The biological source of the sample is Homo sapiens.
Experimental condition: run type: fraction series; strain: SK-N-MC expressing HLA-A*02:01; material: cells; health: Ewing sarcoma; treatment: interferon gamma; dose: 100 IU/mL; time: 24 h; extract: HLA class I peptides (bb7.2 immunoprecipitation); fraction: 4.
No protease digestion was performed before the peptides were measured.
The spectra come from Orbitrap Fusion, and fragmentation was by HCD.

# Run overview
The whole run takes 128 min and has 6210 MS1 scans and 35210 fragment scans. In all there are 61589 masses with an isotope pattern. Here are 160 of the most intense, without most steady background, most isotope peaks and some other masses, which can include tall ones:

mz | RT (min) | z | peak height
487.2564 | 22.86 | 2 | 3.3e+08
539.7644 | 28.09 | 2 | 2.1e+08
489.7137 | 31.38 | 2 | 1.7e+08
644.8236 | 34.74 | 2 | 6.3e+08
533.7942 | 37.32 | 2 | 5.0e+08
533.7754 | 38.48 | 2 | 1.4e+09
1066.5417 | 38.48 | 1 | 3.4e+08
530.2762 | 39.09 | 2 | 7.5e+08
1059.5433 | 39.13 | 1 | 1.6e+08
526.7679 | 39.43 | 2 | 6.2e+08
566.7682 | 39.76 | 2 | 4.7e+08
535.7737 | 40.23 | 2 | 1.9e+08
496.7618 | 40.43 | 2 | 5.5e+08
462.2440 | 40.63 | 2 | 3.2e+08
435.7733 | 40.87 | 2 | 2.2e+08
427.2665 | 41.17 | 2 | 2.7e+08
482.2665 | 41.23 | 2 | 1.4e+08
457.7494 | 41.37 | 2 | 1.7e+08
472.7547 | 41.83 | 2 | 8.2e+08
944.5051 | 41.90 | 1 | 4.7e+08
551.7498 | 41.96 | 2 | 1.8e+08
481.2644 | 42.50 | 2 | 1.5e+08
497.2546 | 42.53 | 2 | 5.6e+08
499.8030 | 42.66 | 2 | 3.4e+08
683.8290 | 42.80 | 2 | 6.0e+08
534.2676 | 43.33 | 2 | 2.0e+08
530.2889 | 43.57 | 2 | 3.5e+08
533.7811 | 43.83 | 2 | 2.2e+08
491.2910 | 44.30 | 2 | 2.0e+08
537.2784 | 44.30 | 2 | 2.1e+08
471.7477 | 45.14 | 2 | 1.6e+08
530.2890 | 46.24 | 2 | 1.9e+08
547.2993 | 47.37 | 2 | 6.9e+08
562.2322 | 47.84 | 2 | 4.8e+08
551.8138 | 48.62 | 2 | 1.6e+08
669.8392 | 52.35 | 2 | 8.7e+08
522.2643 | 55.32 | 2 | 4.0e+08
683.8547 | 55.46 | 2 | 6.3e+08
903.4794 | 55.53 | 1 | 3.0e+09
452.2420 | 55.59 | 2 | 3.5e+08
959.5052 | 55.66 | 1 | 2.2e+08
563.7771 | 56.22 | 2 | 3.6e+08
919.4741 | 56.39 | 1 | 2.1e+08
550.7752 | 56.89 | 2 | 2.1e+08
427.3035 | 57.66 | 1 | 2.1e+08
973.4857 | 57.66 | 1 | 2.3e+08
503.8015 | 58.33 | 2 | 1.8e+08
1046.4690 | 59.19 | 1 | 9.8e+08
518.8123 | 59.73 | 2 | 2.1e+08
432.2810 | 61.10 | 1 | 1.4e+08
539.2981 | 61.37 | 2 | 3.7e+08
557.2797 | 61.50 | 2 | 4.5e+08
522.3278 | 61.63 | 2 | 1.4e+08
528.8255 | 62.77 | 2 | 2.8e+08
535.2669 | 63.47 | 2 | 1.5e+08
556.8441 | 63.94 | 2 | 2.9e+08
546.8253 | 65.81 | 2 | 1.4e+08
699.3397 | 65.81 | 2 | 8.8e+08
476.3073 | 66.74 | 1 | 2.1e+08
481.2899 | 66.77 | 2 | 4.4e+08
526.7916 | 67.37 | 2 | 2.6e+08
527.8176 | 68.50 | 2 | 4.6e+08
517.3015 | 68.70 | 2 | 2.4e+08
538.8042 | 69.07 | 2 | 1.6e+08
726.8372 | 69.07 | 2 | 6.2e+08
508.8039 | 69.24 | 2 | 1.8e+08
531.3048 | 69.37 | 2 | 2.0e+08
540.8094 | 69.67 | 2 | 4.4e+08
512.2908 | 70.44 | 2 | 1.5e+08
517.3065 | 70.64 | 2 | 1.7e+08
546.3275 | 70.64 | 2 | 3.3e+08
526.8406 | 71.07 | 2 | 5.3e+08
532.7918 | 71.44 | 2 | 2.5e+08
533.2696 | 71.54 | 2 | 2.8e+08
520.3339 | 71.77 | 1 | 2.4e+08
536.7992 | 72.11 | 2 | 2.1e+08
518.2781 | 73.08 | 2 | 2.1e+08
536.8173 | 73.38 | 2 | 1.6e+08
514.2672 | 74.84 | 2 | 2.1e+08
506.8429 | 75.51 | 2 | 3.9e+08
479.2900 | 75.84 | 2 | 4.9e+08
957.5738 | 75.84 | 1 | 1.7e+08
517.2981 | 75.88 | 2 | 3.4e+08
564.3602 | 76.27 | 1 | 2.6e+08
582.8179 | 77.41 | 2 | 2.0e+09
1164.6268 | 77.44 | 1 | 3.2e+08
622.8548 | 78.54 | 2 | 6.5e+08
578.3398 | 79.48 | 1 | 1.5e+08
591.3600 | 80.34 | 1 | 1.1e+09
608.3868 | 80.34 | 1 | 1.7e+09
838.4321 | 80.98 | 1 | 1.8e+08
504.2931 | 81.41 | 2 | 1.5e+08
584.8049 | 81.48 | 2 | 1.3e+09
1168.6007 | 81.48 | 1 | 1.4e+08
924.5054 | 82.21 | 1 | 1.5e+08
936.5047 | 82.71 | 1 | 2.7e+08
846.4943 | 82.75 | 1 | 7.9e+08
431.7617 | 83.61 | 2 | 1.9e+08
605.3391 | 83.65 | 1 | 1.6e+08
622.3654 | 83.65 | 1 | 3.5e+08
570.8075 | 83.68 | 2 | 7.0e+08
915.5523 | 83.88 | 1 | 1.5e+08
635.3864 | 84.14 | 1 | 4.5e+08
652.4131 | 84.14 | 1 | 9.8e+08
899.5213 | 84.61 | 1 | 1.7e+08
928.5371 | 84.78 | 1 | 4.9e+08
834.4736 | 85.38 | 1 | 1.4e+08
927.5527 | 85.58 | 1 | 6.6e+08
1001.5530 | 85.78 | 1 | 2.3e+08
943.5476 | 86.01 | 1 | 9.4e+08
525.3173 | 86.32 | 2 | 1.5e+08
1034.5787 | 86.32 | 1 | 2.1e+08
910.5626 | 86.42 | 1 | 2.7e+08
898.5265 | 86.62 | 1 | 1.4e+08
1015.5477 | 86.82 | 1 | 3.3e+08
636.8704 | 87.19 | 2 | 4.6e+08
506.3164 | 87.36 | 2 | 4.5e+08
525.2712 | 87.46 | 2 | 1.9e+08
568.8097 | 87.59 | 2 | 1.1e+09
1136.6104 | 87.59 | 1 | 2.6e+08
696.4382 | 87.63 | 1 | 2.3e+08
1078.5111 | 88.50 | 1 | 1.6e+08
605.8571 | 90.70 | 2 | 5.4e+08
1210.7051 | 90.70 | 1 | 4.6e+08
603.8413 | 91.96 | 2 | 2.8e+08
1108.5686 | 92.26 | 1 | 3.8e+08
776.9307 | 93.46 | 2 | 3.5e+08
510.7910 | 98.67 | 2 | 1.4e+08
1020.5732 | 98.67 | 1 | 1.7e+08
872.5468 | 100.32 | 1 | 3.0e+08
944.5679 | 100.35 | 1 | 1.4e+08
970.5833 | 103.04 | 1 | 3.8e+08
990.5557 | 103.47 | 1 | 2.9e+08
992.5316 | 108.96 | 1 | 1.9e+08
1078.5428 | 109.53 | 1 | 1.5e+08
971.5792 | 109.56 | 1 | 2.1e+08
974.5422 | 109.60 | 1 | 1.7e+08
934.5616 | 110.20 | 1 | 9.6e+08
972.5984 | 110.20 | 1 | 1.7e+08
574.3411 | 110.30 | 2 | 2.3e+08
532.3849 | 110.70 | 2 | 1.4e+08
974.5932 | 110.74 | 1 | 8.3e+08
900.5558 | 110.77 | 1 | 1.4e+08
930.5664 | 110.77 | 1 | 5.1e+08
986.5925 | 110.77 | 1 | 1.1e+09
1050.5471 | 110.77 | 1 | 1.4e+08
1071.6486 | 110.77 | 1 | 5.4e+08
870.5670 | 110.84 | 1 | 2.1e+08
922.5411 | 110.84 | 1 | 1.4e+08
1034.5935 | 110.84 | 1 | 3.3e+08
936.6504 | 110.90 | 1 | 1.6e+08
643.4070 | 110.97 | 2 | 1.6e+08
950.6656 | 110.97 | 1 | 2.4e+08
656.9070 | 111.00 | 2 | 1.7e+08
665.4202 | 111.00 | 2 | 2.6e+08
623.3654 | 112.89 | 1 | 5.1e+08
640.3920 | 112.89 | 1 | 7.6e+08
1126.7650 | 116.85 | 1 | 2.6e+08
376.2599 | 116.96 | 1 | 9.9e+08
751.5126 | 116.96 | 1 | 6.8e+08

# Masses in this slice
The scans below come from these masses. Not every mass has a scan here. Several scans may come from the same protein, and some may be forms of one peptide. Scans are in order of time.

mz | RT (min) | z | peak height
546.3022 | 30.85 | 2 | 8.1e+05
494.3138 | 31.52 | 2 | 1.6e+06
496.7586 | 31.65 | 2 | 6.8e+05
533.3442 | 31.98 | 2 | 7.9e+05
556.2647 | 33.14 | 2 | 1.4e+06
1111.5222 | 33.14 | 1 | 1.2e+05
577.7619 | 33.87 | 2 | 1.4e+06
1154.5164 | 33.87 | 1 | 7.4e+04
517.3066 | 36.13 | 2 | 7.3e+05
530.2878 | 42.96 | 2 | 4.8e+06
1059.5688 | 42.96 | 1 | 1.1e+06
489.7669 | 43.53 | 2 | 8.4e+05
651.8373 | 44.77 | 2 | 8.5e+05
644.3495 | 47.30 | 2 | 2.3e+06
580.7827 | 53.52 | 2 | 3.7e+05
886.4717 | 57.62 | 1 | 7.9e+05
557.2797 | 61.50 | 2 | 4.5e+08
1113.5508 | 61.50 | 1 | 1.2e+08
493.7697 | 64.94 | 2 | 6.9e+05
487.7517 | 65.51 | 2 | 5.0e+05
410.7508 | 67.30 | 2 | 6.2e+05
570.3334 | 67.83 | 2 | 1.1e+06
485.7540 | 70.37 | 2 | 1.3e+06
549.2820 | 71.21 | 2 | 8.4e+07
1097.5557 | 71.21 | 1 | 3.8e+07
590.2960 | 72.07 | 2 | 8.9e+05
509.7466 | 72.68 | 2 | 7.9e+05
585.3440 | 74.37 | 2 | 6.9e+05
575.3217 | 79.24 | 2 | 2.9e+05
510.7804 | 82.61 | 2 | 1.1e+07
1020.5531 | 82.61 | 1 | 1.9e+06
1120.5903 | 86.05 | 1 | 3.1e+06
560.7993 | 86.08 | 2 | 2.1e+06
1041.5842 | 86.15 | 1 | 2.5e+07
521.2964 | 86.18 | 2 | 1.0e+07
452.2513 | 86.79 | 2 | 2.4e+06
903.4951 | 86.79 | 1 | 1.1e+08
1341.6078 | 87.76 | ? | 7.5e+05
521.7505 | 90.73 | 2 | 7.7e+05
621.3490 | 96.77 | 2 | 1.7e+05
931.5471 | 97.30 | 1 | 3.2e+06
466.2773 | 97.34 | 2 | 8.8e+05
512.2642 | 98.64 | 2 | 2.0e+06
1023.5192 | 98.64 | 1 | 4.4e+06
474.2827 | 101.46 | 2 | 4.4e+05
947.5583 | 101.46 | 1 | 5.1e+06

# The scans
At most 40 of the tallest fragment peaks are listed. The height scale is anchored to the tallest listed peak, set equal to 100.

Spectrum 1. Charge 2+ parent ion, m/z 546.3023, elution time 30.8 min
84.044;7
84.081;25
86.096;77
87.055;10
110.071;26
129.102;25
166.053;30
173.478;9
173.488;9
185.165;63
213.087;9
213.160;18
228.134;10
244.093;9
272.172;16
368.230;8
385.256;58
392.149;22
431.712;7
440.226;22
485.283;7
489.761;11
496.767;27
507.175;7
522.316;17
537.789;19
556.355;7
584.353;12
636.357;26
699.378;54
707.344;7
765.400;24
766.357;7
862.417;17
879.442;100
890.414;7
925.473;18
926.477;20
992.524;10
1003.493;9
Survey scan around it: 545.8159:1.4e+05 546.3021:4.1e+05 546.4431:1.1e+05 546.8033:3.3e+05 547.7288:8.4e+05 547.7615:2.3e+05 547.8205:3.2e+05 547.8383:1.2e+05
Peak labels:
- 84.044: E-H2O immonium
- 86.096: L/I immonium
- 87.055: N immonium
- 110.071: H immonium
- 185.165: a2
- 213.160: b2
- 228.134: internal LN
- 244.093: internal NE
- 368.230: y3-NH3
- 385.256: y3
- 431.712: y7-NH3++
- 440.226: y7++
- 496.767: y8++
- 522.316: y4
- 537.789: prec-NH3++
- 636.357: y5
- 707.344: b6
- 765.400: y6
- 862.417: y7-NH3
- 879.442: y7
- 992.524: y8
Potential peptides:
  VLNENHPRL - almost certain, 99%
Looks chimeric with: RLSQVDPEM[Oxidation], charge 2, m/z 545.76; its peaks: y1 166.053, y3 392.149, b4 485.283, y4 507.175, b5 584.353, b6 699.378, b8 925.473

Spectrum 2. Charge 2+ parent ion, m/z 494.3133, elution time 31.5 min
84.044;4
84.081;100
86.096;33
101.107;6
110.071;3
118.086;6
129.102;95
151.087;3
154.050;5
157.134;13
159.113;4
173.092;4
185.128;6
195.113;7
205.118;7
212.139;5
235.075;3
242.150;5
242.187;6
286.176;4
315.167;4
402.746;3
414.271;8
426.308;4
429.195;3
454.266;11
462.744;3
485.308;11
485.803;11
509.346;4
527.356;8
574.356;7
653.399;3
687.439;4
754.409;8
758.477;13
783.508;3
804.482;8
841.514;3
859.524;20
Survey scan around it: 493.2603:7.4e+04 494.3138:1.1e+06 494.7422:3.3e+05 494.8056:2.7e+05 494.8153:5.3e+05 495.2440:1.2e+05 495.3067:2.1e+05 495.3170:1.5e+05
Peak labels:
- 84.044: Q-NH3 immonium
- 84.081: K-NH3 immonium
- 86.096: L/I immonium
- 101.107: a1
- 118.086: y1
- 205.118: y2
- 212.139: b2-H2O
- 286.176: internal TAI
- 315.167: y3-H2O
- 414.271: b4
- 426.308: internal AIKI
- 485.308: prec-H2O++
- 485.803: prec-NH3++
- 574.356: y5
- 687.439: y6
- 758.477: y7
- 783.508: b7
- 841.514: y8-H2O
- 859.524: y8
Potential peptides:
  KTAIKIQSV - almost certain, 98%

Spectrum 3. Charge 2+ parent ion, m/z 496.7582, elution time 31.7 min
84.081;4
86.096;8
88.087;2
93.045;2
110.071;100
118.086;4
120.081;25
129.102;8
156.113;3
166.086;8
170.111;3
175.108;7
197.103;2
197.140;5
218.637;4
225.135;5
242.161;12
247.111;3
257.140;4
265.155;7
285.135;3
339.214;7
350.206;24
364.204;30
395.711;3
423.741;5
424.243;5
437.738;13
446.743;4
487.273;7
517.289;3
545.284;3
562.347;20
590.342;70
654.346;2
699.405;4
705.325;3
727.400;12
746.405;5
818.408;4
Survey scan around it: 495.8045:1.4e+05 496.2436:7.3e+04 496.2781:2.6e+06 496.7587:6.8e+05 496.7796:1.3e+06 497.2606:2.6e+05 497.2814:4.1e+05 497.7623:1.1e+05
Peak labels:
- 84.081: K-NH3 immonium
- 86.096: L/I immonium
- 118.086: y1
- 175.108: y2
- 247.111: b2
- 705.325: b6
- 746.405: y7
- 818.408: b7
Potential peptides:
  VM[Oxidation]TKDNIGV - highly likely, 90%

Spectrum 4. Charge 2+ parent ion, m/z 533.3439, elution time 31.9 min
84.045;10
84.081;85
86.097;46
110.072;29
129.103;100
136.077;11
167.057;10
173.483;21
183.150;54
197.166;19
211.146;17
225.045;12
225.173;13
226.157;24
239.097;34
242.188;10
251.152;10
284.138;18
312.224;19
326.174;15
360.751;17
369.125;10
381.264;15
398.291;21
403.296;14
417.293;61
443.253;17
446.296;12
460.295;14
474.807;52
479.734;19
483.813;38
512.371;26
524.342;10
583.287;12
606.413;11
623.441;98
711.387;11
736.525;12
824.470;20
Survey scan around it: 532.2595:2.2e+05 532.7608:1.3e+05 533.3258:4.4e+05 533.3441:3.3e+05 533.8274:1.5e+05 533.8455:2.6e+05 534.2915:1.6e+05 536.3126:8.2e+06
Peak labels:
- 84.081: K-NH3 immonium
- 86.097: L/I immonium
- 312.224: b5++
- 326.174: internal PID
- 360.751: b6++
- 381.264: b3-NH3
- 398.291: b3
- 417.293: b7++
- 443.253: y4
- 474.807: b8++
- 524.342: prec-H2O++
- 606.413: b5-NH3
- 623.441: b5
Potential peptides:
  RLKPKPIDV - almost certain, 99%
Looks chimeric with: KLLKADLHGA, charge 2, m/z 533.33; its peaks: b2 242.188, y3 284.138, y6 583.287, y7 711.387, y8 824.470

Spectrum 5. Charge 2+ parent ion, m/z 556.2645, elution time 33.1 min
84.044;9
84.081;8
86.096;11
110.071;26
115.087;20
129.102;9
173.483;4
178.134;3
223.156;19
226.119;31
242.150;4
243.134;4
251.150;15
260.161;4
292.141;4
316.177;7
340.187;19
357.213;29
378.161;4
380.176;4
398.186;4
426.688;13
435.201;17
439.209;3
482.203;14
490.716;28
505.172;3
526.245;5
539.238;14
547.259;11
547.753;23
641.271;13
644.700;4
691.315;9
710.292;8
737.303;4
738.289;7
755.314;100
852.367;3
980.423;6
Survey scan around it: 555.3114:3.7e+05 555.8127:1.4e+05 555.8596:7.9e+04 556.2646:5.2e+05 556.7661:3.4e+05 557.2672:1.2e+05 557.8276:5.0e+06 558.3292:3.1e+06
Peak labels:
- 84.044: Q-NH3 immonium
- 86.096: L/I immonium
- 110.071: H immonium
- 223.156: a2
- 226.119: internal PQ
- 242.150: y2-H2O
- 243.134: y2-NH3
- 251.150: b2
- 260.161: y2
- 340.187: y3-NH3
- 357.213: y3
- 378.161: b6++
- 380.176: b3-H2O
- 398.186: b3
- 426.688: b7++
- 482.203: b8-NH3++
- 490.716: b8++
- 505.172: internal M[Oxidation]QDN
- 526.245: b4
- 547.259: prec-H2O++
- 547.753: prec-NH3++
- 641.271: b5
- 691.315: b6-CH4SO
- 737.303: b6-H2O
- 738.289: b6-NH3
- 755.314: b6
- 852.367: b7
- 980.423: b8
Potential peptides:
  HIM[Oxidation]QDNPQL - almost certain, 99%

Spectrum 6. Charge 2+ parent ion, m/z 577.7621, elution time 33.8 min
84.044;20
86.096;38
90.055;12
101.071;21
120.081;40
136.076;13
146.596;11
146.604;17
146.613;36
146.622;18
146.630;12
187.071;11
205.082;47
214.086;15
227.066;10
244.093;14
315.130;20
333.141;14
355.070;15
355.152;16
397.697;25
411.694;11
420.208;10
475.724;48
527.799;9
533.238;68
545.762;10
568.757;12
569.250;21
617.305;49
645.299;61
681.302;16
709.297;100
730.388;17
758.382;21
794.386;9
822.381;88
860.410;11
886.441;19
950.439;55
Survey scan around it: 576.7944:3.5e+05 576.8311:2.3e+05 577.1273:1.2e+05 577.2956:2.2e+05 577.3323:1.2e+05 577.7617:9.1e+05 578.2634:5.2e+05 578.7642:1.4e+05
Peak labels:
- 84.044: E-H2O immonium
- 86.096: L/I immonium
- 90.055: y1
- 101.071: Q immonium
- 120.081: F immonium
- 187.071: y2-H2O
- 205.082: y2
- 244.093: internal QD
- 315.130: y3-H2O
- 333.141: y3
- 355.152: b5++
- 411.694: b6++
- 475.724: b7++
- 533.238: b8++
- 545.762: prec-CH4SO++
- 568.757: prec-H2O++
- 569.250: prec-NH3++
- 645.299: b5-CH4SO
- 681.302: a5
- 709.297: b5
- 758.382: b6-CH4SO
- 794.386: a6
- 822.381: b6
- 860.410: y7
- 886.441: b7-CH4SO
- 950.439: b7
Potential peptides:
  FM[Oxidation]REEIQDA - almost certain, 99%

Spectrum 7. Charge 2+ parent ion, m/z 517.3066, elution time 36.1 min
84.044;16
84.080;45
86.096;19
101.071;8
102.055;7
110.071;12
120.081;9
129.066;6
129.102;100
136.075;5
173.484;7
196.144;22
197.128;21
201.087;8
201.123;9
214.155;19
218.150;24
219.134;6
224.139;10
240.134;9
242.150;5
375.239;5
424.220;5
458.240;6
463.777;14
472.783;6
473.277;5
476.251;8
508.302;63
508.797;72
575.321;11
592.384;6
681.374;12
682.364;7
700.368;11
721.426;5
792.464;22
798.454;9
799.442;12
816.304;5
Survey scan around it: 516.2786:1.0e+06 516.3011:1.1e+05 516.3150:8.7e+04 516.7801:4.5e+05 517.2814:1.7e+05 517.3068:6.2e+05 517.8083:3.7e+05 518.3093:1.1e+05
Peak labels:
- 84.044: E-H2O immonium
- 84.080: K-NH3 immonium
- 86.096: L/I immonium
- 101.071: a1
- 102.055: E immonium
- 120.081: F immonium
- 201.087: internal AE
- 201.123: y2-NH3
- 214.155: a2
- 218.150: y2
- 224.139: b2-H2O
- 242.150: b2
- 375.239: internal KFV
- 424.220: b4-H2O
- 463.777: b8-H2O++
- 472.783: b8++
- 476.251: internal AEKF
- 508.302: prec-H2O++
- 508.797: prec-NH3++
- 592.384: y5
- 700.368: b6-NH3
- 721.426: y6
- 792.464: y7
- 798.454: b7-H2O
- 799.442: b7-NH3
Potential peptides:
  QLAEKFVKA - almost certain, 99%

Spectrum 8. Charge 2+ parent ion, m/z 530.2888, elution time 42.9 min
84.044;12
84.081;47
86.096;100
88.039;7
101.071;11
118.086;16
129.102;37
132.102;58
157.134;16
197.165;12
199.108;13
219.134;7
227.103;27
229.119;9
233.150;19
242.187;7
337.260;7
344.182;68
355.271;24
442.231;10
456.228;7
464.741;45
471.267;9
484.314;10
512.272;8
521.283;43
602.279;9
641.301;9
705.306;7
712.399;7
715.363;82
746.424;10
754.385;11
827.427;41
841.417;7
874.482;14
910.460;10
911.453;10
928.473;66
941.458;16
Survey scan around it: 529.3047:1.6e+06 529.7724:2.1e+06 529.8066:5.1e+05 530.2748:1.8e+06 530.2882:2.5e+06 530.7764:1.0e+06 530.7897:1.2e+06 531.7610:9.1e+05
Peak labels:
- 84.044: E-H2O immonium
- 84.081: K-NH3 immonium
- 86.096: L/I immonium
- 88.039: D immonium
- 132.102: y1
- 233.150: y2
- 242.187: b2
- 337.260: b3-H2O
- 355.271: b3
- 456.228: b8-NH3++
- 464.741: b8++
- 484.314: b4
- 521.283: prec-H2O++
- 705.306: y6
- 712.399: b6
- 827.427: b7
- 910.460: b8-H2O
- 911.453: b8-NH3
- 928.473: b8
Potential peptides:
  KLIENNDTI - almost certain, 99%
Looks chimeric with: KQSEEIPEV, charge 2, m/z 529.77; its peaks: y1 118.086, y3 344.182, b5 602.279, b6 715.363, b8 941.458

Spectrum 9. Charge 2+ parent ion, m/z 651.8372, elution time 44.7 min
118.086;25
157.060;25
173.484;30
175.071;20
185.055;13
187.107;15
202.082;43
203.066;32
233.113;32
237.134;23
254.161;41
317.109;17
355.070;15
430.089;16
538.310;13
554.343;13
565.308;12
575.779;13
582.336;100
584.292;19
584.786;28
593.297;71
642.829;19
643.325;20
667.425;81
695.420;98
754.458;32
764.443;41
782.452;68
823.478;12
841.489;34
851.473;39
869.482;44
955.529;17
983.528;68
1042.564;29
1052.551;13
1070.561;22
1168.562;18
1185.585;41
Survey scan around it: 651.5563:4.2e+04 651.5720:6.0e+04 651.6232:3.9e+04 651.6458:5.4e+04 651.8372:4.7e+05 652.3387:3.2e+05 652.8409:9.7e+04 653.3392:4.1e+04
Peak labels:
- 118.086: y1
- 157.060: internal SS-H2O
- 175.071: internal SS
- 185.055: internal SD-H2O
- 202.082: internal SN
- 203.066: internal SD
- 233.113: y2
- 237.134: b2-NH3
- 254.161: b2
- 317.109: internal NSD
- 554.343: a5
- 565.308: b5-NH3
- 582.336: b5
- 584.292: b11-H2O++
- 584.786: b11-NH3++
- 593.297: b11++
- 642.829: prec-H2O++
- 643.325: prec-NH3++
- 667.425: a6
- 695.420: b6
- 754.458: a7
- 764.443: b7-H2O
- 782.452: b7
- 841.489: a8
- 851.473: b8-H2O
- 869.482: b8
- 955.529: a9
- 983.528: b9
- 1042.564: a10
- 1052.551: b10-H2O
- 1070.561: b10
- 1168.562: b11-NH3
- 1185.585: b11
Potential peptides:
  PRLTNLSSNSDV - almost certain, 99%

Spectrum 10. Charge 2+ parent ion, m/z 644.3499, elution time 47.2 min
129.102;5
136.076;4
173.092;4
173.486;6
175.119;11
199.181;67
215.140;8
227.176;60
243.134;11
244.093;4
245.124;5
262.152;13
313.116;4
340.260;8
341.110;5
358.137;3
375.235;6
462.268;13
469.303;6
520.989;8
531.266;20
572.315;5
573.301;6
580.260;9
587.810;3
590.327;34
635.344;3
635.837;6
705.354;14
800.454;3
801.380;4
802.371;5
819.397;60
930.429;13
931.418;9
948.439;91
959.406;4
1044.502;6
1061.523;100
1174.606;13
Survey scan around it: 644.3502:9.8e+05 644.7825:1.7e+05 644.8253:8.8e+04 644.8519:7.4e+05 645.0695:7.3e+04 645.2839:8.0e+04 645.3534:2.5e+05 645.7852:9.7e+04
Peak labels:
- 175.119: y1
- 199.181: a2
- 215.140: internal IE-CO
- 227.176: b2
- 243.134: internal IE
- 244.093: internal EN
- 245.124: y2-NH3
- 262.152: y2
- 340.260: b3
- 358.137: internal NDQ
- 375.235: y3
- 462.268: y4
- 469.303: b4
- 531.266: y9++
- 572.315: y5-H2O
- 573.301: y5-NH3
- 587.810: y10++
- 590.327: y5
- 635.344: prec-H2O++
- 635.837: prec-NH3++
- 705.354: y6
- 801.380: y7-H2O
- 802.371: y7-NH3
- 819.397: y7
- 930.429: y8-H2O
- 931.418: y8-NH3
- 948.439: y8
- 1044.502: y9-NH3
- 1061.523: y9
- 1174.606: y10
Potential peptides:
  ILIENDQSISR - almost certain, 99%

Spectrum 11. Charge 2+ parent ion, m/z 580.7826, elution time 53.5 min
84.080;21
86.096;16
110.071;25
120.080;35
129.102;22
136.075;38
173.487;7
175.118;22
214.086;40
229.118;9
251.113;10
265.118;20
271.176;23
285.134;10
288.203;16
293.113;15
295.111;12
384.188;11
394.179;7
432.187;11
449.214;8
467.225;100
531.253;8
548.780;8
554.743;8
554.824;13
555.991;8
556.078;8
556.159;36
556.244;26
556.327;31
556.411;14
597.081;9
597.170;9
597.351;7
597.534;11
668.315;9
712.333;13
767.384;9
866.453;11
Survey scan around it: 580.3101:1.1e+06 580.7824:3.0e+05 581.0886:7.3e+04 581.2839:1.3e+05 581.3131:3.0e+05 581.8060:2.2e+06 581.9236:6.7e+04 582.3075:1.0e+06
Peak labels:
- 110.071: H immonium
- 120.080: F immonium
- 229.118: y2-H2O
- 295.111: b2
- 384.188: y3
- 394.179: b3
- 531.253: y4
- 548.780: prec-CH4SO++
- 668.315: y5
- 767.384: y6
- 866.453: y7
Potential peptides:
  FM[Oxidation]VVHFHEV - almost certain, 99%

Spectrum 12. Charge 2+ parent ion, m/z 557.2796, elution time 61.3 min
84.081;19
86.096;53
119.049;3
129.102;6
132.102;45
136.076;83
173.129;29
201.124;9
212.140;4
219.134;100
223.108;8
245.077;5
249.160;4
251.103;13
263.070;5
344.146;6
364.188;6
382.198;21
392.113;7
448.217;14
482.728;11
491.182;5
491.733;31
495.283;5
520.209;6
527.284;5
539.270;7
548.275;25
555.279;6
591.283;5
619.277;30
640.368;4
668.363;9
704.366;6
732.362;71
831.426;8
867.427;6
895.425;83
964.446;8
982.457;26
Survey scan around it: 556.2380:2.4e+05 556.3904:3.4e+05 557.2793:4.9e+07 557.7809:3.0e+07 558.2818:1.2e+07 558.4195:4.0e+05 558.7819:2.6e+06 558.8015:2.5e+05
Peak labels:
- 84.081: K-NH3 immonium
- 86.096: L/I immonium
- 132.102: y1
- 136.076: Y immonium
- 201.124: y2-H2O
- 212.140: b2-CH4SO
- 219.134: y2
- 223.108: internal YS-CO
- 245.077: internal DE
- 251.103: internal YS
- 263.070: internal M[Oxidation]D
- 344.146: internal DEV
- 364.188: y3-H2O
- 382.198: y3
- 392.113: internal M[Oxidation]DE
- 448.217: b7++
- 482.728: b8-H2O++
- 491.182: internal M[Oxidation]DEV
- 491.733: b8++
- 495.283: y4
- 520.209: b4
- 548.275: prec-H2O++
- 555.279: b5-CH4SO
- 591.283: a5
- 619.277: b5
- 668.363: b6-CH4SO
- 704.366: a6
- 732.362: b6
- 831.426: b7-CH4SO
- 867.427: a7
- 895.425: b7
- 964.446: b8-H2O
- 982.457: b8
Potential peptides:
  KM[Oxidation]DEVLYSI - almost certain, 99%

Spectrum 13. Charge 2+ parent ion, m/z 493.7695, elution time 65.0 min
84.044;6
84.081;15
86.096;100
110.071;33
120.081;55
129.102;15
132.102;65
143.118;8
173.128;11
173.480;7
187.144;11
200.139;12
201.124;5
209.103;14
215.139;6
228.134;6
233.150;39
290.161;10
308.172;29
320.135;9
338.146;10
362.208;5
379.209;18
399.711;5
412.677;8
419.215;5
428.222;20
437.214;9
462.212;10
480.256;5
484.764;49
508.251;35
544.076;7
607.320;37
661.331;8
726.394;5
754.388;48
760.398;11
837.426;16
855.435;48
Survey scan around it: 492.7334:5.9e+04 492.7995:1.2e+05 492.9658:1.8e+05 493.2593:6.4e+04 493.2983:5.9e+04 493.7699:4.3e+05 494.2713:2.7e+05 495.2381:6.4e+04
Peak labels:
- 84.044: E-H2O immonium
- 86.096: L/I immonium
- 110.071: H immonium
- 120.081: F immonium
- 132.102: y1
- 143.118: a2
- 209.103: internal HA
- 215.139: y2-H2O
- 233.150: y2
- 290.161: b3-H2O
- 308.172: b3
- 320.135: internal HAE-H2O
- 338.146: internal HAE
- 362.208: y3-H2O
- 379.209: b4
- 399.711: y7-H2O++
- 419.215: b8-H2O++
- 428.222: b8++
- 437.214: internal VHAE
- 480.256: a5
- 484.764: prec-H2O++
- 508.251: b5
- 607.320: b6
- 726.394: a7
- 754.388: b7
- 837.426: b8-H2O
- 855.435: b8
Potential peptides:
  AVHAEVFTI - almost certain, 99%

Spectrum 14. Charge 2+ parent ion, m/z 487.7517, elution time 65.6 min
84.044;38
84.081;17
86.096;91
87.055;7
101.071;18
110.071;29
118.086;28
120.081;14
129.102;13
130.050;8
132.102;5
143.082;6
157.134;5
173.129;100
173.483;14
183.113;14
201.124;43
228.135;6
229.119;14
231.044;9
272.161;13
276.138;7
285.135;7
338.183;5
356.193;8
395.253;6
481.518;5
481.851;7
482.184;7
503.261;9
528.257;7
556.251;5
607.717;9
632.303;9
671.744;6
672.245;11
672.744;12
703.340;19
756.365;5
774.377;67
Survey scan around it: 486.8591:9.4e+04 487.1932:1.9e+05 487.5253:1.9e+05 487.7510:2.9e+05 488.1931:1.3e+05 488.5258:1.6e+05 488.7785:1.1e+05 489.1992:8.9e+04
Peak labels:
- 84.044: E-H2O immonium
- 86.096: L/I immonium
- 110.071: H immonium
- 120.081: F immonium
- 132.102: y1
- 143.082: internal AA
- 173.129: a2
- 183.113: b2-H2O
- 201.124: b2
- 272.161: b3
- 285.135: internal HF
- 503.261: y4
- 632.303: y5
- 703.340: y6
- 756.365: b7
- 774.377: y7
Potential peptides:
  LSAAEHFSI - highly likely, 95%

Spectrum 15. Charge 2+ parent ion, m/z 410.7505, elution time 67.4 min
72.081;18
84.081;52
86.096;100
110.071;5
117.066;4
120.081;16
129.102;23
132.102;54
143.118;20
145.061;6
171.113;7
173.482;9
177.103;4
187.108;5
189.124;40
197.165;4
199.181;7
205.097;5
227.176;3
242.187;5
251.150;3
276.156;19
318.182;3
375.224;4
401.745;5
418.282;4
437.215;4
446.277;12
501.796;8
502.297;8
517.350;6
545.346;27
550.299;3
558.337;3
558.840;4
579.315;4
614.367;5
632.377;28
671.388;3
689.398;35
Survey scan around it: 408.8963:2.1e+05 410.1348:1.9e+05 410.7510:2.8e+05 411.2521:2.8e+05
Peak labels:
- 72.081: V immonium
- 84.081: K-NH3 immonium
- 86.096: L/I immonium
- 117.066: internal SG-CO
- 120.081: F immonium
- 132.102: y1
- 145.061: internal SG
- 171.113: y2-H2O
- 177.103: internal GF-CO
- 187.108: internal VS
- 189.124: y2
- 205.097: internal GF
- 242.187: b2
- 276.156: y3
- 318.182: internal LGF
- 375.224: y4
- 401.745: prec-H2O++
- 418.282: a4
- 446.277: b4
- 517.350: a5
- 545.346: b5
- 579.315: y6
- 614.367: b6-H2O
- 632.377: b6
- 671.388: b7-H2O
- 689.398: b7
Potential peptides:
  KLGFVSGL - almost certain, 99%

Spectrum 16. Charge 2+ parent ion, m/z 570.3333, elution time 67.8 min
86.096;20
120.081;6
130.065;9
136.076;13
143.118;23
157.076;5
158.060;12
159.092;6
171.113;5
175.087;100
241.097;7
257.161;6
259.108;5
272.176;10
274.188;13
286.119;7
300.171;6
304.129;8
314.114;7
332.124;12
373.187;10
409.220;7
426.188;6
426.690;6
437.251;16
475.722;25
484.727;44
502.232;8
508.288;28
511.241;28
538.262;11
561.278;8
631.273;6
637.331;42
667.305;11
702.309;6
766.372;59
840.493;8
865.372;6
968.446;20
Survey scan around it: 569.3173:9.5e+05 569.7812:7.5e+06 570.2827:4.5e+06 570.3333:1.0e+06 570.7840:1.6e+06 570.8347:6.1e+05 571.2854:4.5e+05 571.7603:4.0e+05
Peak labels:
- 86.096: L/I immonium
- 159.092: W immonium
- 272.176: a2
- 300.171: b2
- 840.493: y7
Potential peptides:
  WLLQKNPQL - about even, 60%

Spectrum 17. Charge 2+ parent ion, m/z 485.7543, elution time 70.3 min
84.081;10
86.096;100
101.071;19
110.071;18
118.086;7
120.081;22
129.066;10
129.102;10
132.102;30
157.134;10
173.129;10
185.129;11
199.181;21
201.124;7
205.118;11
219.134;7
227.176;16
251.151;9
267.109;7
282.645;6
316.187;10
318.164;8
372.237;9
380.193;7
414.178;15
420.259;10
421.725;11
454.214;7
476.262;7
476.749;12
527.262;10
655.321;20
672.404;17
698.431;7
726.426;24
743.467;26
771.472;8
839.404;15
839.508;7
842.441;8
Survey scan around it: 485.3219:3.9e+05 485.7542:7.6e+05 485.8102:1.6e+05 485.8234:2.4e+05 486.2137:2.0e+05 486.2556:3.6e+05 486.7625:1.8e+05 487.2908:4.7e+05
Peak labels:
- 86.096: L/I immonium
- 101.071: a2
- 110.071: H immonium
- 120.081: F immonium
- 129.066: b2
- 132.102: y1
- 201.124: y2-H2O
- 219.134: y2
- 251.151: internal HL
- 267.109: internal EH
- 316.187: y3
- 380.193: internal EHL
- 414.178: internal FEH
- 421.725: y7++
- 476.749: prec-H2O++
- 527.262: internal FEHL
- 655.321: b6
- 839.404: b8
- 842.441: y7
Potential peptides:
  GAFEHLPSL - almost certain, 98%

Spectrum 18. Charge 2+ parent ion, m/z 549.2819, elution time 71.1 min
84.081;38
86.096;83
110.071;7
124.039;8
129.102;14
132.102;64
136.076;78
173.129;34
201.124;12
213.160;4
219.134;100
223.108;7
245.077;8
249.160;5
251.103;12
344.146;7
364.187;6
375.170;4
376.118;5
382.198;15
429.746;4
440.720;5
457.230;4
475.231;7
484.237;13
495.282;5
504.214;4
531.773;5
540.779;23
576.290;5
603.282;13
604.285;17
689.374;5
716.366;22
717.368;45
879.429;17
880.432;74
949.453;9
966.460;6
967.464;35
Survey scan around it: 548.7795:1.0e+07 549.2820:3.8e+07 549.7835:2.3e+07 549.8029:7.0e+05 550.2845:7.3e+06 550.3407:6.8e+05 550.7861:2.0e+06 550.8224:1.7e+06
Compared with scan 12, the neutral mass is about 16.00 Da lighter. Recurring here: scan 12's y1, y2, y3 and y4. Shifted by that mass: that scan's b4 to 504.214, b5 to 603.282, b6 to 716.366, b7 to 879.429, b8 to 966.460.
Peak labels:
- 84.081: K-NH3 immonium
- 86.096: L/I immonium
- 132.102: y1
- 136.076: Y immonium
- 201.124: y2-H2O
- 213.160: internal VL
- 219.134: y2
- 223.108: internal YS-CO
- 245.077: internal DE
- 251.103: internal YS
- 344.146: internal DEV
- 364.187: y3-H2O
- 375.170: b3
- 376.118: internal MDE
- 382.198: y3
- 457.230: internal DEVL
- 495.282: y4
- 504.214: b4
- 603.282: b5
- 716.366: b6
- 879.429: b7
- 966.460: b8
Potential peptides:
  KMDEVLYSI - almost certain, 99%

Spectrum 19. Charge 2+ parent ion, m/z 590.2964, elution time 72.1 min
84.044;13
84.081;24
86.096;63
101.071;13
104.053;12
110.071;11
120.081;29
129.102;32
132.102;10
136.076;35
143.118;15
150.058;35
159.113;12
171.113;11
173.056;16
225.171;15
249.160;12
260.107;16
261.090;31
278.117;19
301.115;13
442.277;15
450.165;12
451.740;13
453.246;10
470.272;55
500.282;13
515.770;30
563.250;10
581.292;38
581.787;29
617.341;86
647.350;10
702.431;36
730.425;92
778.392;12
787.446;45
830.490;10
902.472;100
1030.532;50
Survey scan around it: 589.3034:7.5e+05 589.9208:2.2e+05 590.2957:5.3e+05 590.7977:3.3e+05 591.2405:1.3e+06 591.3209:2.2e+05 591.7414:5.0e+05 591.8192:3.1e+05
Peak labels:
- 84.044: E-H2O immonium
- 86.096: L/I immonium
- 101.071: Q immonium
- 104.053: M immonium
- 120.081: F immonium
- 143.118: internal LG-CO
- 150.058: y1
- 171.113: internal LG
- 173.056: internal GD
- 260.107: y2-H2O
- 261.090: y2-NH3
- 278.117: y2
- 301.115: internal GDQ
- 442.277: a4
- 450.165: y4
- 451.740: b8++
- 453.246: b4-NH3
- 470.272: b4
- 515.770: b9++
- 563.250: y5
- 581.292: prec-H2O++
- 581.787: prec-NH3++
- 617.341: b5
- 702.431: a6
- 730.425: b6
- 787.446: b7
- 902.472: b8
- 1030.532: b9
Potential peptides:
  RLAEFLGDQM - almost certain, 99%

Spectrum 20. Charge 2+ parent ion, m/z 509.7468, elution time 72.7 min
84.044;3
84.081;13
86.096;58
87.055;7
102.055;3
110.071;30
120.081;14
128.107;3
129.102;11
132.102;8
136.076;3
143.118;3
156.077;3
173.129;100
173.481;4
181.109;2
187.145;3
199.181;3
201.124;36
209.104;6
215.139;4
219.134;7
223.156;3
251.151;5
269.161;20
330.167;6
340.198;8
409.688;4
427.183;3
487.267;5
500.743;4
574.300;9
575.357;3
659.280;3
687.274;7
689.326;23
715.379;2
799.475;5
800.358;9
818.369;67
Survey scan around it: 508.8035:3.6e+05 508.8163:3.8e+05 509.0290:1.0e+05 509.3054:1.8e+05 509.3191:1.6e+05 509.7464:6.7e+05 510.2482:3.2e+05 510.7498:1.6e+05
Peak labels:
- 84.044: E-H2O immonium
- 86.096: L/I immonium
- 102.055: E immonium
- 110.071: H immonium
- 120.081: F immonium
- 132.102: y1
- 173.129: a2
- 181.109: internal AH-CO
- 201.124: b2
- 209.104: internal AH
- 251.151: y2-H2O
- 269.161: y2
- 330.167: b3
- 340.198: y3
- 409.688: y7++
- 427.183: b4-H2O
- 487.267: y4
- 500.743: prec-H2O++
- 574.300: y5
- 689.326: y6
- 800.358: y7-H2O
- 818.369: y7
Potential peptides:
  SLEDSFAHL - almost certain, 99%

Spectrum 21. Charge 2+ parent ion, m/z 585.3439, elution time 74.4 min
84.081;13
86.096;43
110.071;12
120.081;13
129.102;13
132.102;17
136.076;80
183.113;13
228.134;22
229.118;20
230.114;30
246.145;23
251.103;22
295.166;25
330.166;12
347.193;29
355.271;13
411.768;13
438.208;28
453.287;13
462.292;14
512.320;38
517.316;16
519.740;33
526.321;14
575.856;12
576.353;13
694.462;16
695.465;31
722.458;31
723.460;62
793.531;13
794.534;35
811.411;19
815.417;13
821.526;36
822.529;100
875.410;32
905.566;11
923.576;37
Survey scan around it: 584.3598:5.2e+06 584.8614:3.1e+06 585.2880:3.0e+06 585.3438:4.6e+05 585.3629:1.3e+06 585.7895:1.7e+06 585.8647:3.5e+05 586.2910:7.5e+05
Peak labels:
- 84.081: K-NH3 immonium
- 86.096: L/I immonium
- 132.102: y1
- 228.134: y2-H2O
- 229.118: y2-NH3
- 246.145: y2
- 330.166: y3-NH3
- 347.193: y3
- 355.271: b3
- 815.417: y7
Potential peptides:
  KILPEEITNL - highly likely, 90%

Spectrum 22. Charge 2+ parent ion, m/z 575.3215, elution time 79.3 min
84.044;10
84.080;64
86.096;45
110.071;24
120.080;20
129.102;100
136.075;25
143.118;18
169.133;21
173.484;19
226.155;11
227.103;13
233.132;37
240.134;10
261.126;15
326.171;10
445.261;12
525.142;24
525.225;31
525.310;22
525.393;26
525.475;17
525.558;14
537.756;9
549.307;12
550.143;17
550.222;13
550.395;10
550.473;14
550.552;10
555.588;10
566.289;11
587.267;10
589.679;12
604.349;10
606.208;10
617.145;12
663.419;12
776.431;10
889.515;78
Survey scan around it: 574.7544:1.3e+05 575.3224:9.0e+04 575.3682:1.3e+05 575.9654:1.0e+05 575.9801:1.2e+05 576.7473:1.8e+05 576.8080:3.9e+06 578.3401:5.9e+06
Peak labels:
- 84.044: E-H2O immonium
- 86.096: L/I immonium
- 136.075: Y immonium
- 233.132: a2
- 261.126: b2
- 326.171: internal PEV
- 445.261: y7++
- 663.419: y5
- 889.515: y7
Potential peptides:
  M[Oxidation]LPEVLYRI - highly likely, 85%

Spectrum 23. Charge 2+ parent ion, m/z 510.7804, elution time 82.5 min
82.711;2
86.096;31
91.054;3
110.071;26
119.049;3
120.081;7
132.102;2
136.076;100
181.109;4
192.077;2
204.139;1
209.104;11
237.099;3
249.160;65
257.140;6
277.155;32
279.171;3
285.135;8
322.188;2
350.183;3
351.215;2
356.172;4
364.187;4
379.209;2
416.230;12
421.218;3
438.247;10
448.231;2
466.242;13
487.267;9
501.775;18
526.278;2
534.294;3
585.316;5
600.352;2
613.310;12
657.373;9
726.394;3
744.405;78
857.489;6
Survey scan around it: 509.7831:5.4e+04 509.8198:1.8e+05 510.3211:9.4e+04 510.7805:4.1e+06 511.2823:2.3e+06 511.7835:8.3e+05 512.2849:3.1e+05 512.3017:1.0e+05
Peak labels:
- 86.096: L/I immonium
- 110.071: H immonium
- 120.081: F immonium
- 132.102: y1
- 136.076: Y immonium
- 181.109: internal AH-CO
- 209.104: internal AH
- 249.160: a2
- 257.140: internal HF-CO
- 277.155: b2
- 279.171: y2
- 285.135: internal HF
- 322.188: internal IAH
- 356.172: internal AHF
- 364.187: b3
- 379.209: internal GIAH
- 416.230: y3
- 487.267: y4
- 501.775: prec-H2O++
- 534.294: b5
- 600.352: y5
- 657.373: y6
- 726.394: y7-H2O
- 744.405: y7
- 857.489: y8
Potential peptides:
  YLSGIAHFL - almost certain, 99%

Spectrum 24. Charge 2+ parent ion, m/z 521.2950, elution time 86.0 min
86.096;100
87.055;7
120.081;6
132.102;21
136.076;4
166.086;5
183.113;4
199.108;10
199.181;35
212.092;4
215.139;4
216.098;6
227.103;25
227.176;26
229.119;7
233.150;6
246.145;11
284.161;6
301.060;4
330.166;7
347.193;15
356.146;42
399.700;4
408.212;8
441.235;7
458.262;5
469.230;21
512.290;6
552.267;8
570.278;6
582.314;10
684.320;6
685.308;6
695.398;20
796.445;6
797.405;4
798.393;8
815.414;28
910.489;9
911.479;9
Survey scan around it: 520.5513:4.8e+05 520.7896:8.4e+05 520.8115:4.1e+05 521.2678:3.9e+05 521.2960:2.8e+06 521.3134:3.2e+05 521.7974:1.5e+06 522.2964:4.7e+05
Against scan 21, this peptide measures about 128.10 Da lighter. Shared peaks include scan 21's y1, y2, y3 and y7. Shifted by that mass: scan 21's b3 to 227.176 (b2 here).
Peak labels:
- 86.096: L/I immonium
- 87.055: N immonium
- 132.102: y1
- 199.108: internal PE-CO
- 199.181: a2
- 215.139: internal IT
- 216.098: internal TN
- 227.103: internal PE
- 227.176: b2
- 229.119: y2-NH3
- 246.145: y2
- 330.166: y3-NH3
- 347.193: y3
- 356.146: internal PEE
- 469.230: internal LPEE
- 512.290: prec-H2O++
- 570.278: internal PEEIT
- 582.314: b5
- 684.320: internal PEEITN
- 695.398: b6
- 796.445: b7
- 797.405: y7-H2O
- 798.393: y7-NH3
- 815.414: y7
- 910.489: b8
- 911.479: y8-NH3
Potential peptides:
  ILPEEITNL - almost certain, 99%

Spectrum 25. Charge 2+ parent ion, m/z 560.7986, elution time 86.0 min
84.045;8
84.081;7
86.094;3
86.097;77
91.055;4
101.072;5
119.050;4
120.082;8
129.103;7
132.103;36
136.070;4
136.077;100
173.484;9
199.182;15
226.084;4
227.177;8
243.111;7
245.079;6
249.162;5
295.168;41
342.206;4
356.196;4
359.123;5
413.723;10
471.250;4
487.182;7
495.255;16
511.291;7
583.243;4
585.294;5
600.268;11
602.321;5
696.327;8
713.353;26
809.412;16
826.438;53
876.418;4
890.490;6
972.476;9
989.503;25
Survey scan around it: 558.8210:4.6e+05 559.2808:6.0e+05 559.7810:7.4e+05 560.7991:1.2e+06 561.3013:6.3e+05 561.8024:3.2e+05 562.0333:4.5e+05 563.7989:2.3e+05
Peak labels:
- 84.045: E-H2O immonium
- 86.097: L/I immonium
- 101.072: Q immonium
- 132.103: y1
- 136.077: Y immonium
- 199.182: a2
- 227.177: b2
- 243.111: internal NQ
- 245.079: internal DE
- 295.168: y2
- 342.206: b3
- 356.196: internal NQL
- 359.123: internal DEN
- 471.250: b4
- 487.182: internal DENQ
- 585.294: b5
- 696.327: b6-NH3
- 713.353: b6
- 809.412: b7-NH3
- 826.438: b7
- 876.418: y7-H2O
- 972.476: b8-NH3
- 989.503: b8
Potential peptides:
  LIDENQLYL - almost certain, 99%

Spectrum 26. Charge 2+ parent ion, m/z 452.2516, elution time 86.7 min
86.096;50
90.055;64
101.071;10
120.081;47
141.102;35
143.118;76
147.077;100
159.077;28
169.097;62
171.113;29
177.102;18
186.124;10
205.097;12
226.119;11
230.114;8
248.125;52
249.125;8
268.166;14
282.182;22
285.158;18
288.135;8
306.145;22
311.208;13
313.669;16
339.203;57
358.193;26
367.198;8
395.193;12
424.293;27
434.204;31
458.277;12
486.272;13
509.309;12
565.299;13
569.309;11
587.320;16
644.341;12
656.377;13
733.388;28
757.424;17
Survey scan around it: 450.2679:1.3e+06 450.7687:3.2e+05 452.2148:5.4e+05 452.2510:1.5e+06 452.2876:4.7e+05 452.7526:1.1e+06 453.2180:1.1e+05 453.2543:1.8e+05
Peak labels:
- 86.096: L/I immonium
- 90.055: y1
- 120.081: F immonium
- 141.102: internal PA-CO
- 143.118: a2
- 147.077: y2
- 159.077: internal TG
- 169.097: internal PA
- 171.113: b2
- 177.102: internal GF-CO
- 205.097: internal GF
- 230.114: y3-H2O
- 248.125: y3
- 249.125: internal FT
- 268.166: b3
- 282.182: internal LPA
- 288.135: internal GFT-H2O
- 306.145: internal GFT
- 311.208: a4
- 339.203: b4
- 395.193: y4
- 434.204: y5-H2O
- 486.272: internal PALGF
- 509.309: b6
- 565.299: y6
- 587.320: internal PALGFT
- 656.377: b7
- 733.388: y8
- 757.424: b8
Potential peptides:
  GLPALGFTGA - almost certain, 99%

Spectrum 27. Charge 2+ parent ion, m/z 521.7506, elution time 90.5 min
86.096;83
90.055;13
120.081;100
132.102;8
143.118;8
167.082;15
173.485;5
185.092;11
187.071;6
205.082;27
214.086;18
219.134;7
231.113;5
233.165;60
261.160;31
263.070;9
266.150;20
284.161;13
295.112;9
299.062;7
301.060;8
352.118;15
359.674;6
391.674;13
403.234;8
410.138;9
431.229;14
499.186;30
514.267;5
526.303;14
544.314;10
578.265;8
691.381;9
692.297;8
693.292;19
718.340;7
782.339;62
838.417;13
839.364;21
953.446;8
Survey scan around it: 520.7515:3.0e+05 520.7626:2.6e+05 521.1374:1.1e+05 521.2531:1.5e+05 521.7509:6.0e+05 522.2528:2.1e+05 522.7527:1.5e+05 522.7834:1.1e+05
Peak labels:
- 86.096: L/I immonium
- 90.055: y1
- 120.081: F immonium
- 167.082: internal PS-H2O
- 185.092: internal PS
- 187.071: y2-H2O
- 205.082: y2
- 233.165: a2
- 261.160: b2
- 263.070: internal M[Oxidation]D
- 266.150: internal PSV-H2O
- 284.161: internal PSV
- 295.112: internal FM[Oxidation]
- 352.118: y3
- 410.138: internal FM[Oxidation]D
- 431.229: internal PSVF
- 499.186: y4
- 526.303: b5-H2O
- 544.314: b5
- 578.265: internal PSVFM[Oxidation]
- 691.381: b6
- 693.292: internal PSVFM[Oxidation]D
- 718.340: y7-CH4SO
- 782.339: y7
- 838.417: b7
- 953.446: b8
Potential peptides:
  FLPSVFM[Oxidation]DA - almost certain, 99%

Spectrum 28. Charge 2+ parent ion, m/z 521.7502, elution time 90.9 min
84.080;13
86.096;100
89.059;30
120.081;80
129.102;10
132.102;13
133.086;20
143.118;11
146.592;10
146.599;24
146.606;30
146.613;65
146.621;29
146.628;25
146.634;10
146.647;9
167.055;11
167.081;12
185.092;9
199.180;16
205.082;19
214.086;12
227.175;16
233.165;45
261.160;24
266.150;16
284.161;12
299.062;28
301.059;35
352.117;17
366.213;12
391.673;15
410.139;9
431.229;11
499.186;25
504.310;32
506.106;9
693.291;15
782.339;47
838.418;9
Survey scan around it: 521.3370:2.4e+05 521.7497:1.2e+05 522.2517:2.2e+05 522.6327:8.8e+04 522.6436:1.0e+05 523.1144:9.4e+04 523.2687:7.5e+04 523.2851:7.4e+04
The same precursor as scan 27 and at about the same time. The peaks in common include scan 27's b2, b7, y2, y3, y4 and y7.
Peak labels:
- 86.096: L/I immonium
- 120.081: F immonium
- 205.082: y2
- 233.165: a2
- 261.160: b2
- 266.150: internal PSV-H2O
- 284.161: internal PSV
- 352.117: y3
- 410.139: internal FM[Oxidation]D
- 431.229: internal PSVF
- 499.186: y4
- 693.291: internal PSVFM[Oxidation]D
- 782.339: y7
- 838.418: b7
Potential peptides:
  FLPSVFM[Oxidation]DA - almost certain, 99%

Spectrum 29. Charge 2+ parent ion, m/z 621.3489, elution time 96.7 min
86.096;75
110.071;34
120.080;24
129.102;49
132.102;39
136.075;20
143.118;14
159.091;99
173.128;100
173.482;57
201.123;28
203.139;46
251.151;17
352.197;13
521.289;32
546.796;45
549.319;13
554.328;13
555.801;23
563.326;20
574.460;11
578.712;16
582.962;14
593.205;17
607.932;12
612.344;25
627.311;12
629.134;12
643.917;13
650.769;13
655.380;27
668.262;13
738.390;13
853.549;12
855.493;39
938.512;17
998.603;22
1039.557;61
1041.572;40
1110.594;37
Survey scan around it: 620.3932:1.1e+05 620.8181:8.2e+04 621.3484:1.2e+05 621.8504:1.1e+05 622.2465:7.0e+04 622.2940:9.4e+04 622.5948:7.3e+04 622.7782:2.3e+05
Peak labels:
- 86.096: L/I immonium
- 110.071: H immonium
- 132.102: y1
- 159.091: W immonium
- 173.128: a2
- 201.123: b2
- 203.139: y2
- 251.151: internal HL
- 352.197: internal LTH
- 521.289: y9++
- 546.796: b10-H2O++
- 554.328: y5
- 555.801: b10++
- 612.344: prec-H2O++
- 655.380: y6
- 855.493: y8
- 938.512: b8
- 1039.557: b9
- 1041.572: y9
- 1110.594: b10
Potential peptides:
  SLWSLTHLTAL - almost certain, 99%

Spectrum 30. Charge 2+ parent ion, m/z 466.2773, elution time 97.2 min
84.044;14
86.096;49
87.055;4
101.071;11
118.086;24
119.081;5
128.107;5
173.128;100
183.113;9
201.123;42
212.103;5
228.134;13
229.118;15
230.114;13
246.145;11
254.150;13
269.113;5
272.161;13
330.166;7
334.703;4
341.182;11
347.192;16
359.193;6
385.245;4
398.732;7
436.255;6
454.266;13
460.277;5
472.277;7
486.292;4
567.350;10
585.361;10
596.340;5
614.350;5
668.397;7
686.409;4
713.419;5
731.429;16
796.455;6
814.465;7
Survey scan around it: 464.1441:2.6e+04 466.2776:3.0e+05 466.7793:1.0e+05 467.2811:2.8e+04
Peak labels:
- 84.044: Q-NH3 immonium
- 86.096: L/I immonium
- 101.071: Q immonium
- 118.086: y1
- 173.128: a2
- 183.113: b2-H2O
- 201.123: b2
- 212.103: internal TQ-H2O
- 228.134: y2-H2O
- 229.118: y2-NH3
- 230.114: internal TQ
- 246.145: y2
- 254.150: b3-H2O
- 272.161: b3
- 330.166: y3-NH3
- 341.182: b4-H2O
- 347.192: y3
- 359.193: b4
- 385.245: internal IASL
- 454.266: b5-H2O
- 460.277: y4
- 472.277: b5
- 567.350: b6-H2O
- 585.361: b6
- 668.397: b7-H2O
- 686.409: b7
- 713.419: y7-H2O
- 731.429: y7
- 796.455: b8-H2O
- 814.465: b8
Potential peptides:
  SIASLLTQV - almost certain, 99%

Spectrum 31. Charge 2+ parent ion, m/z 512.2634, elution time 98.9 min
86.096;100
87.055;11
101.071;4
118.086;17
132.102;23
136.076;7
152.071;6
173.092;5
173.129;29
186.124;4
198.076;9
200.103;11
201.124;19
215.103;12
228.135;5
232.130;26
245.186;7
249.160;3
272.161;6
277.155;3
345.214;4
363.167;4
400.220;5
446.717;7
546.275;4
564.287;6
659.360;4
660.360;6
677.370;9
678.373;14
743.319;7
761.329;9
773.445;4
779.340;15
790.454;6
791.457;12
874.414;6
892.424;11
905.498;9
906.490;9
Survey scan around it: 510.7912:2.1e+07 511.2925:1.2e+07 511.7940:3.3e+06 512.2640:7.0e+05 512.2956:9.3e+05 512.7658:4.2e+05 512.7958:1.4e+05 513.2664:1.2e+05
Peak labels:
- 86.096: L/I immonium
- 132.102: y1
- 173.129: a2
- 201.124: b2
- 245.186: y2
- 272.161: internal SAI
- 761.329: b7-H2O
- 779.340: b7
- 874.414: b8-H2O
- 892.424: b8
Potential peptides:
  SLM[Oxidation]SWSAIL - highly likely, 90%

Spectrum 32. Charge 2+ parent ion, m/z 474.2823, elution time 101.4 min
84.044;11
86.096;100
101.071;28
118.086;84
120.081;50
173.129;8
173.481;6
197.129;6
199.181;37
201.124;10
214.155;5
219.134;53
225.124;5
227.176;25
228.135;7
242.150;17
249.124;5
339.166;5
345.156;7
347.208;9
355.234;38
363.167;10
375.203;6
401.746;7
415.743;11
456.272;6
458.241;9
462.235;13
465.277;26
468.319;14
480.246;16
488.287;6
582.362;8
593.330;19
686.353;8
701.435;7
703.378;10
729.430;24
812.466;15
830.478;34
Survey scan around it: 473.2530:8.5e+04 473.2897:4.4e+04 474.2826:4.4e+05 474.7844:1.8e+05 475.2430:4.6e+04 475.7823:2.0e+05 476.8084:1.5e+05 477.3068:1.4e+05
Peak labels:
- 84.044: Q-NH3 immonium
- 86.096: L/I immonium
- 101.071: Q immonium
- 118.086: y1
- 120.081: F immonium
- 199.181: a2
- 201.124: y2-H2O
- 214.155: internal LQ-CO
- 219.134: y2
- 227.176: b2
- 228.135: internal LGG
- 242.150: internal LQ
- 249.124: internal FT
- 355.234: b3
- 363.167: internal GGFT
- 375.203: internal LGGF
- 462.235: y5-H2O
- 465.277: prec-H2O++
- 468.319: b4
- 480.246: y5
- 582.362: b6
- 593.330: y6
- 701.435: a7
- 703.378: y7-H2O
- 729.430: b7
- 812.466: b8-H2O
- 830.478: b8
Potential peptides:
  ILQLGGFTV - almost certain, 99%

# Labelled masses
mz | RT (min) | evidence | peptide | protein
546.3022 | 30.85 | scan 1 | VLNENHPRL | ATP6V0A2
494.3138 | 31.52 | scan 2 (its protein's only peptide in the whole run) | KTAIKIQSV | ASPM (rests on one peptide)
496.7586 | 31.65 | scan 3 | VM[Oxidation]TKDNIGV | CNOT6L (or a close relative)
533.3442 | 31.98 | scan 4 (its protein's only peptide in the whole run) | RLKPKPIDV | ACTR3 (rests on one peptide)
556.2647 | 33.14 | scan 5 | HIM[Oxidation]QDNPQL | DNAJC13
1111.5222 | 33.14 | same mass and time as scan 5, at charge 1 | HIM[Oxidation]QDNPQL | DNAJC13
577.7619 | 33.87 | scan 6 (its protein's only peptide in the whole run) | FM[Oxidation]REEIQDA | SMYD3 (rests on one peptide)
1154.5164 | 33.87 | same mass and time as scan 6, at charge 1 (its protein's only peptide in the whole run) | FM[Oxidation]REEIQDA | SMYD3 (rests on one peptide)
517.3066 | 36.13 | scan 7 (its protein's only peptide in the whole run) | QLAEKFVKA | CMTR1 (rests on one peptide)
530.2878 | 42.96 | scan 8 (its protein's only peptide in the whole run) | KLIENNDTI | FAM111A (rests on one peptide)
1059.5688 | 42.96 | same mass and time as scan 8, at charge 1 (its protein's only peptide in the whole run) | KLIENNDTI | FAM111A (rests on one peptide)
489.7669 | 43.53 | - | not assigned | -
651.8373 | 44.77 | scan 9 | PRLTNLSSNSDV | TPBG
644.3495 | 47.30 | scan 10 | ILIENDQSISR | NBN
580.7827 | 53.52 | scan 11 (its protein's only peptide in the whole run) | FM[Oxidation]VVHFHEV | KLHL42 (rests on one peptide)
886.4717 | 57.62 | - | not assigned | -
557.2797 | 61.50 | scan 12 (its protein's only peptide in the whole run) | KM[Oxidation]DEVLYSI | TXNL4A (rests on one peptide)
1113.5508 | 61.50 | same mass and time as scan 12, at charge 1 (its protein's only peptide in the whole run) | KM[Oxidation]DEVLYSI | TXNL4A (rests on one peptide)
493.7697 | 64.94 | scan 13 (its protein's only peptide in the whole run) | AVHAEVFTI | EXOC2 (rests on one peptide)
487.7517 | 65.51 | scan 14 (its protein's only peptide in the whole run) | LSAAEHFSI | MEX3D (rests on one peptide)
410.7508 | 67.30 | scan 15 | KLGFVSGL | ATP6V0A2
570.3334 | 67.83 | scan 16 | WLLQKNPQL (uncertain) | POLE, if the peptide is right
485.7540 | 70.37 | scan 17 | GAFEHLPSL | TPBG
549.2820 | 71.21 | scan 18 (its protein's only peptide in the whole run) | KMDEVLYSI | TXNL4A (rests on one peptide)
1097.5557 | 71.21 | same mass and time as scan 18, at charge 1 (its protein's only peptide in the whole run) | KMDEVLYSI | TXNL4A (rests on one peptide)
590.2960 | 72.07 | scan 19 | RLAEFLGDQM | POLE
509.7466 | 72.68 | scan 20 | SLEDSFAHL | RNF146
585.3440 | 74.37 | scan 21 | KILPEEITNL | LRRC40
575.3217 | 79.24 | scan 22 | M[Oxidation]LPEVLYRI | LRRC40
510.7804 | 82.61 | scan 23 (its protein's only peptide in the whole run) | YLSGIAHFL | PMPCA (rests on one peptide)
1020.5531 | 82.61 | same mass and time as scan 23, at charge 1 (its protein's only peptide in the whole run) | YLSGIAHFL | PMPCA (rests on one peptide)
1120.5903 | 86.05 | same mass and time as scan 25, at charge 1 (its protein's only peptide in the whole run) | LIDENQLYL | TBCE (rests on one peptide)
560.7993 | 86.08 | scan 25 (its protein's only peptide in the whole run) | LIDENQLYL | TBCE (rests on one peptide)
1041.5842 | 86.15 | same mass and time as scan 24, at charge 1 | ILPEEITNL | LRRC40
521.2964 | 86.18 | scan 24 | ILPEEITNL | LRRC40
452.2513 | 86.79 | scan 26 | GLPALGFTGA | IFI6
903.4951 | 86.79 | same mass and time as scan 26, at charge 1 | GLPALGFTGA | IFI6
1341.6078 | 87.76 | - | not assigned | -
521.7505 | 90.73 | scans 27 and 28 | FLPSVFM[Oxidation]DA | DNAJC13
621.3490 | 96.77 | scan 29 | SLWSLTHLTAL | CNOT6L (or a close relative)
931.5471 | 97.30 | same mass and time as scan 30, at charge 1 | SIASLLTQV | SERPING1
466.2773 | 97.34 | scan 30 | SIASLLTQV | SERPING1
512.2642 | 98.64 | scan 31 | SLM[Oxidation]SWSAIL | IFI6
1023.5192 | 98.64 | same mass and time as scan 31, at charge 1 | SLM[Oxidation]SWSAIL | IFI6
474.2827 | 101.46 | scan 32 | ILQLGGFTV | NBN
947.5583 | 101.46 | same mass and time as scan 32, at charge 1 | ILQLGGFTV | NBN

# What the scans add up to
- Scans 1 and 15: 2 peptides of V-type proton ATPase 116 kDa subunit a 2 (ATP6V0A2, Q9Y487). These scans cover residues 172-179 and 429-437 of its 856 residues.
- Scans 3 and 29: 2 peptides of CCR4-NOT transcription complex subunit 6-like (CNOT6L, Q96LI5). These scans cover residues 51-61 and 320-328 of its 555 residues. Each could also come from a close relative.
- Scans 5, 27 and 28: 2 peptides of DnaJ homolog subfamily C member 13 (DNAJC13, O75165). These scans cover residues 1108-1116 and 1899-1907 of its 2243 residues.
- Scans 9 and 17: 2 peptides of Trophoblast glycoprotein (TPBG, Q13641). These scans cover residues 136-144 and 409-420 of its 420 residues.
- Scans 10 and 32: 2 peptides of Nibrin (NBN, O60934). These scans cover residues 33-43 and 132-140 of its 754 residues.
- Scans 21, 22 and 24: 3 peptides of Leucine-rich repeat-containing protein 40 (LRRC40, Q9H9A6). These scans cover residues 141-150 and 509-517 of its 602 residues.
- Scans 26 and 31: 2 peptides of Interferon alpha-inducible protein 6 (IFI6, P09912). These scans cover residues 55-64 and 74-82 of its 130 residues.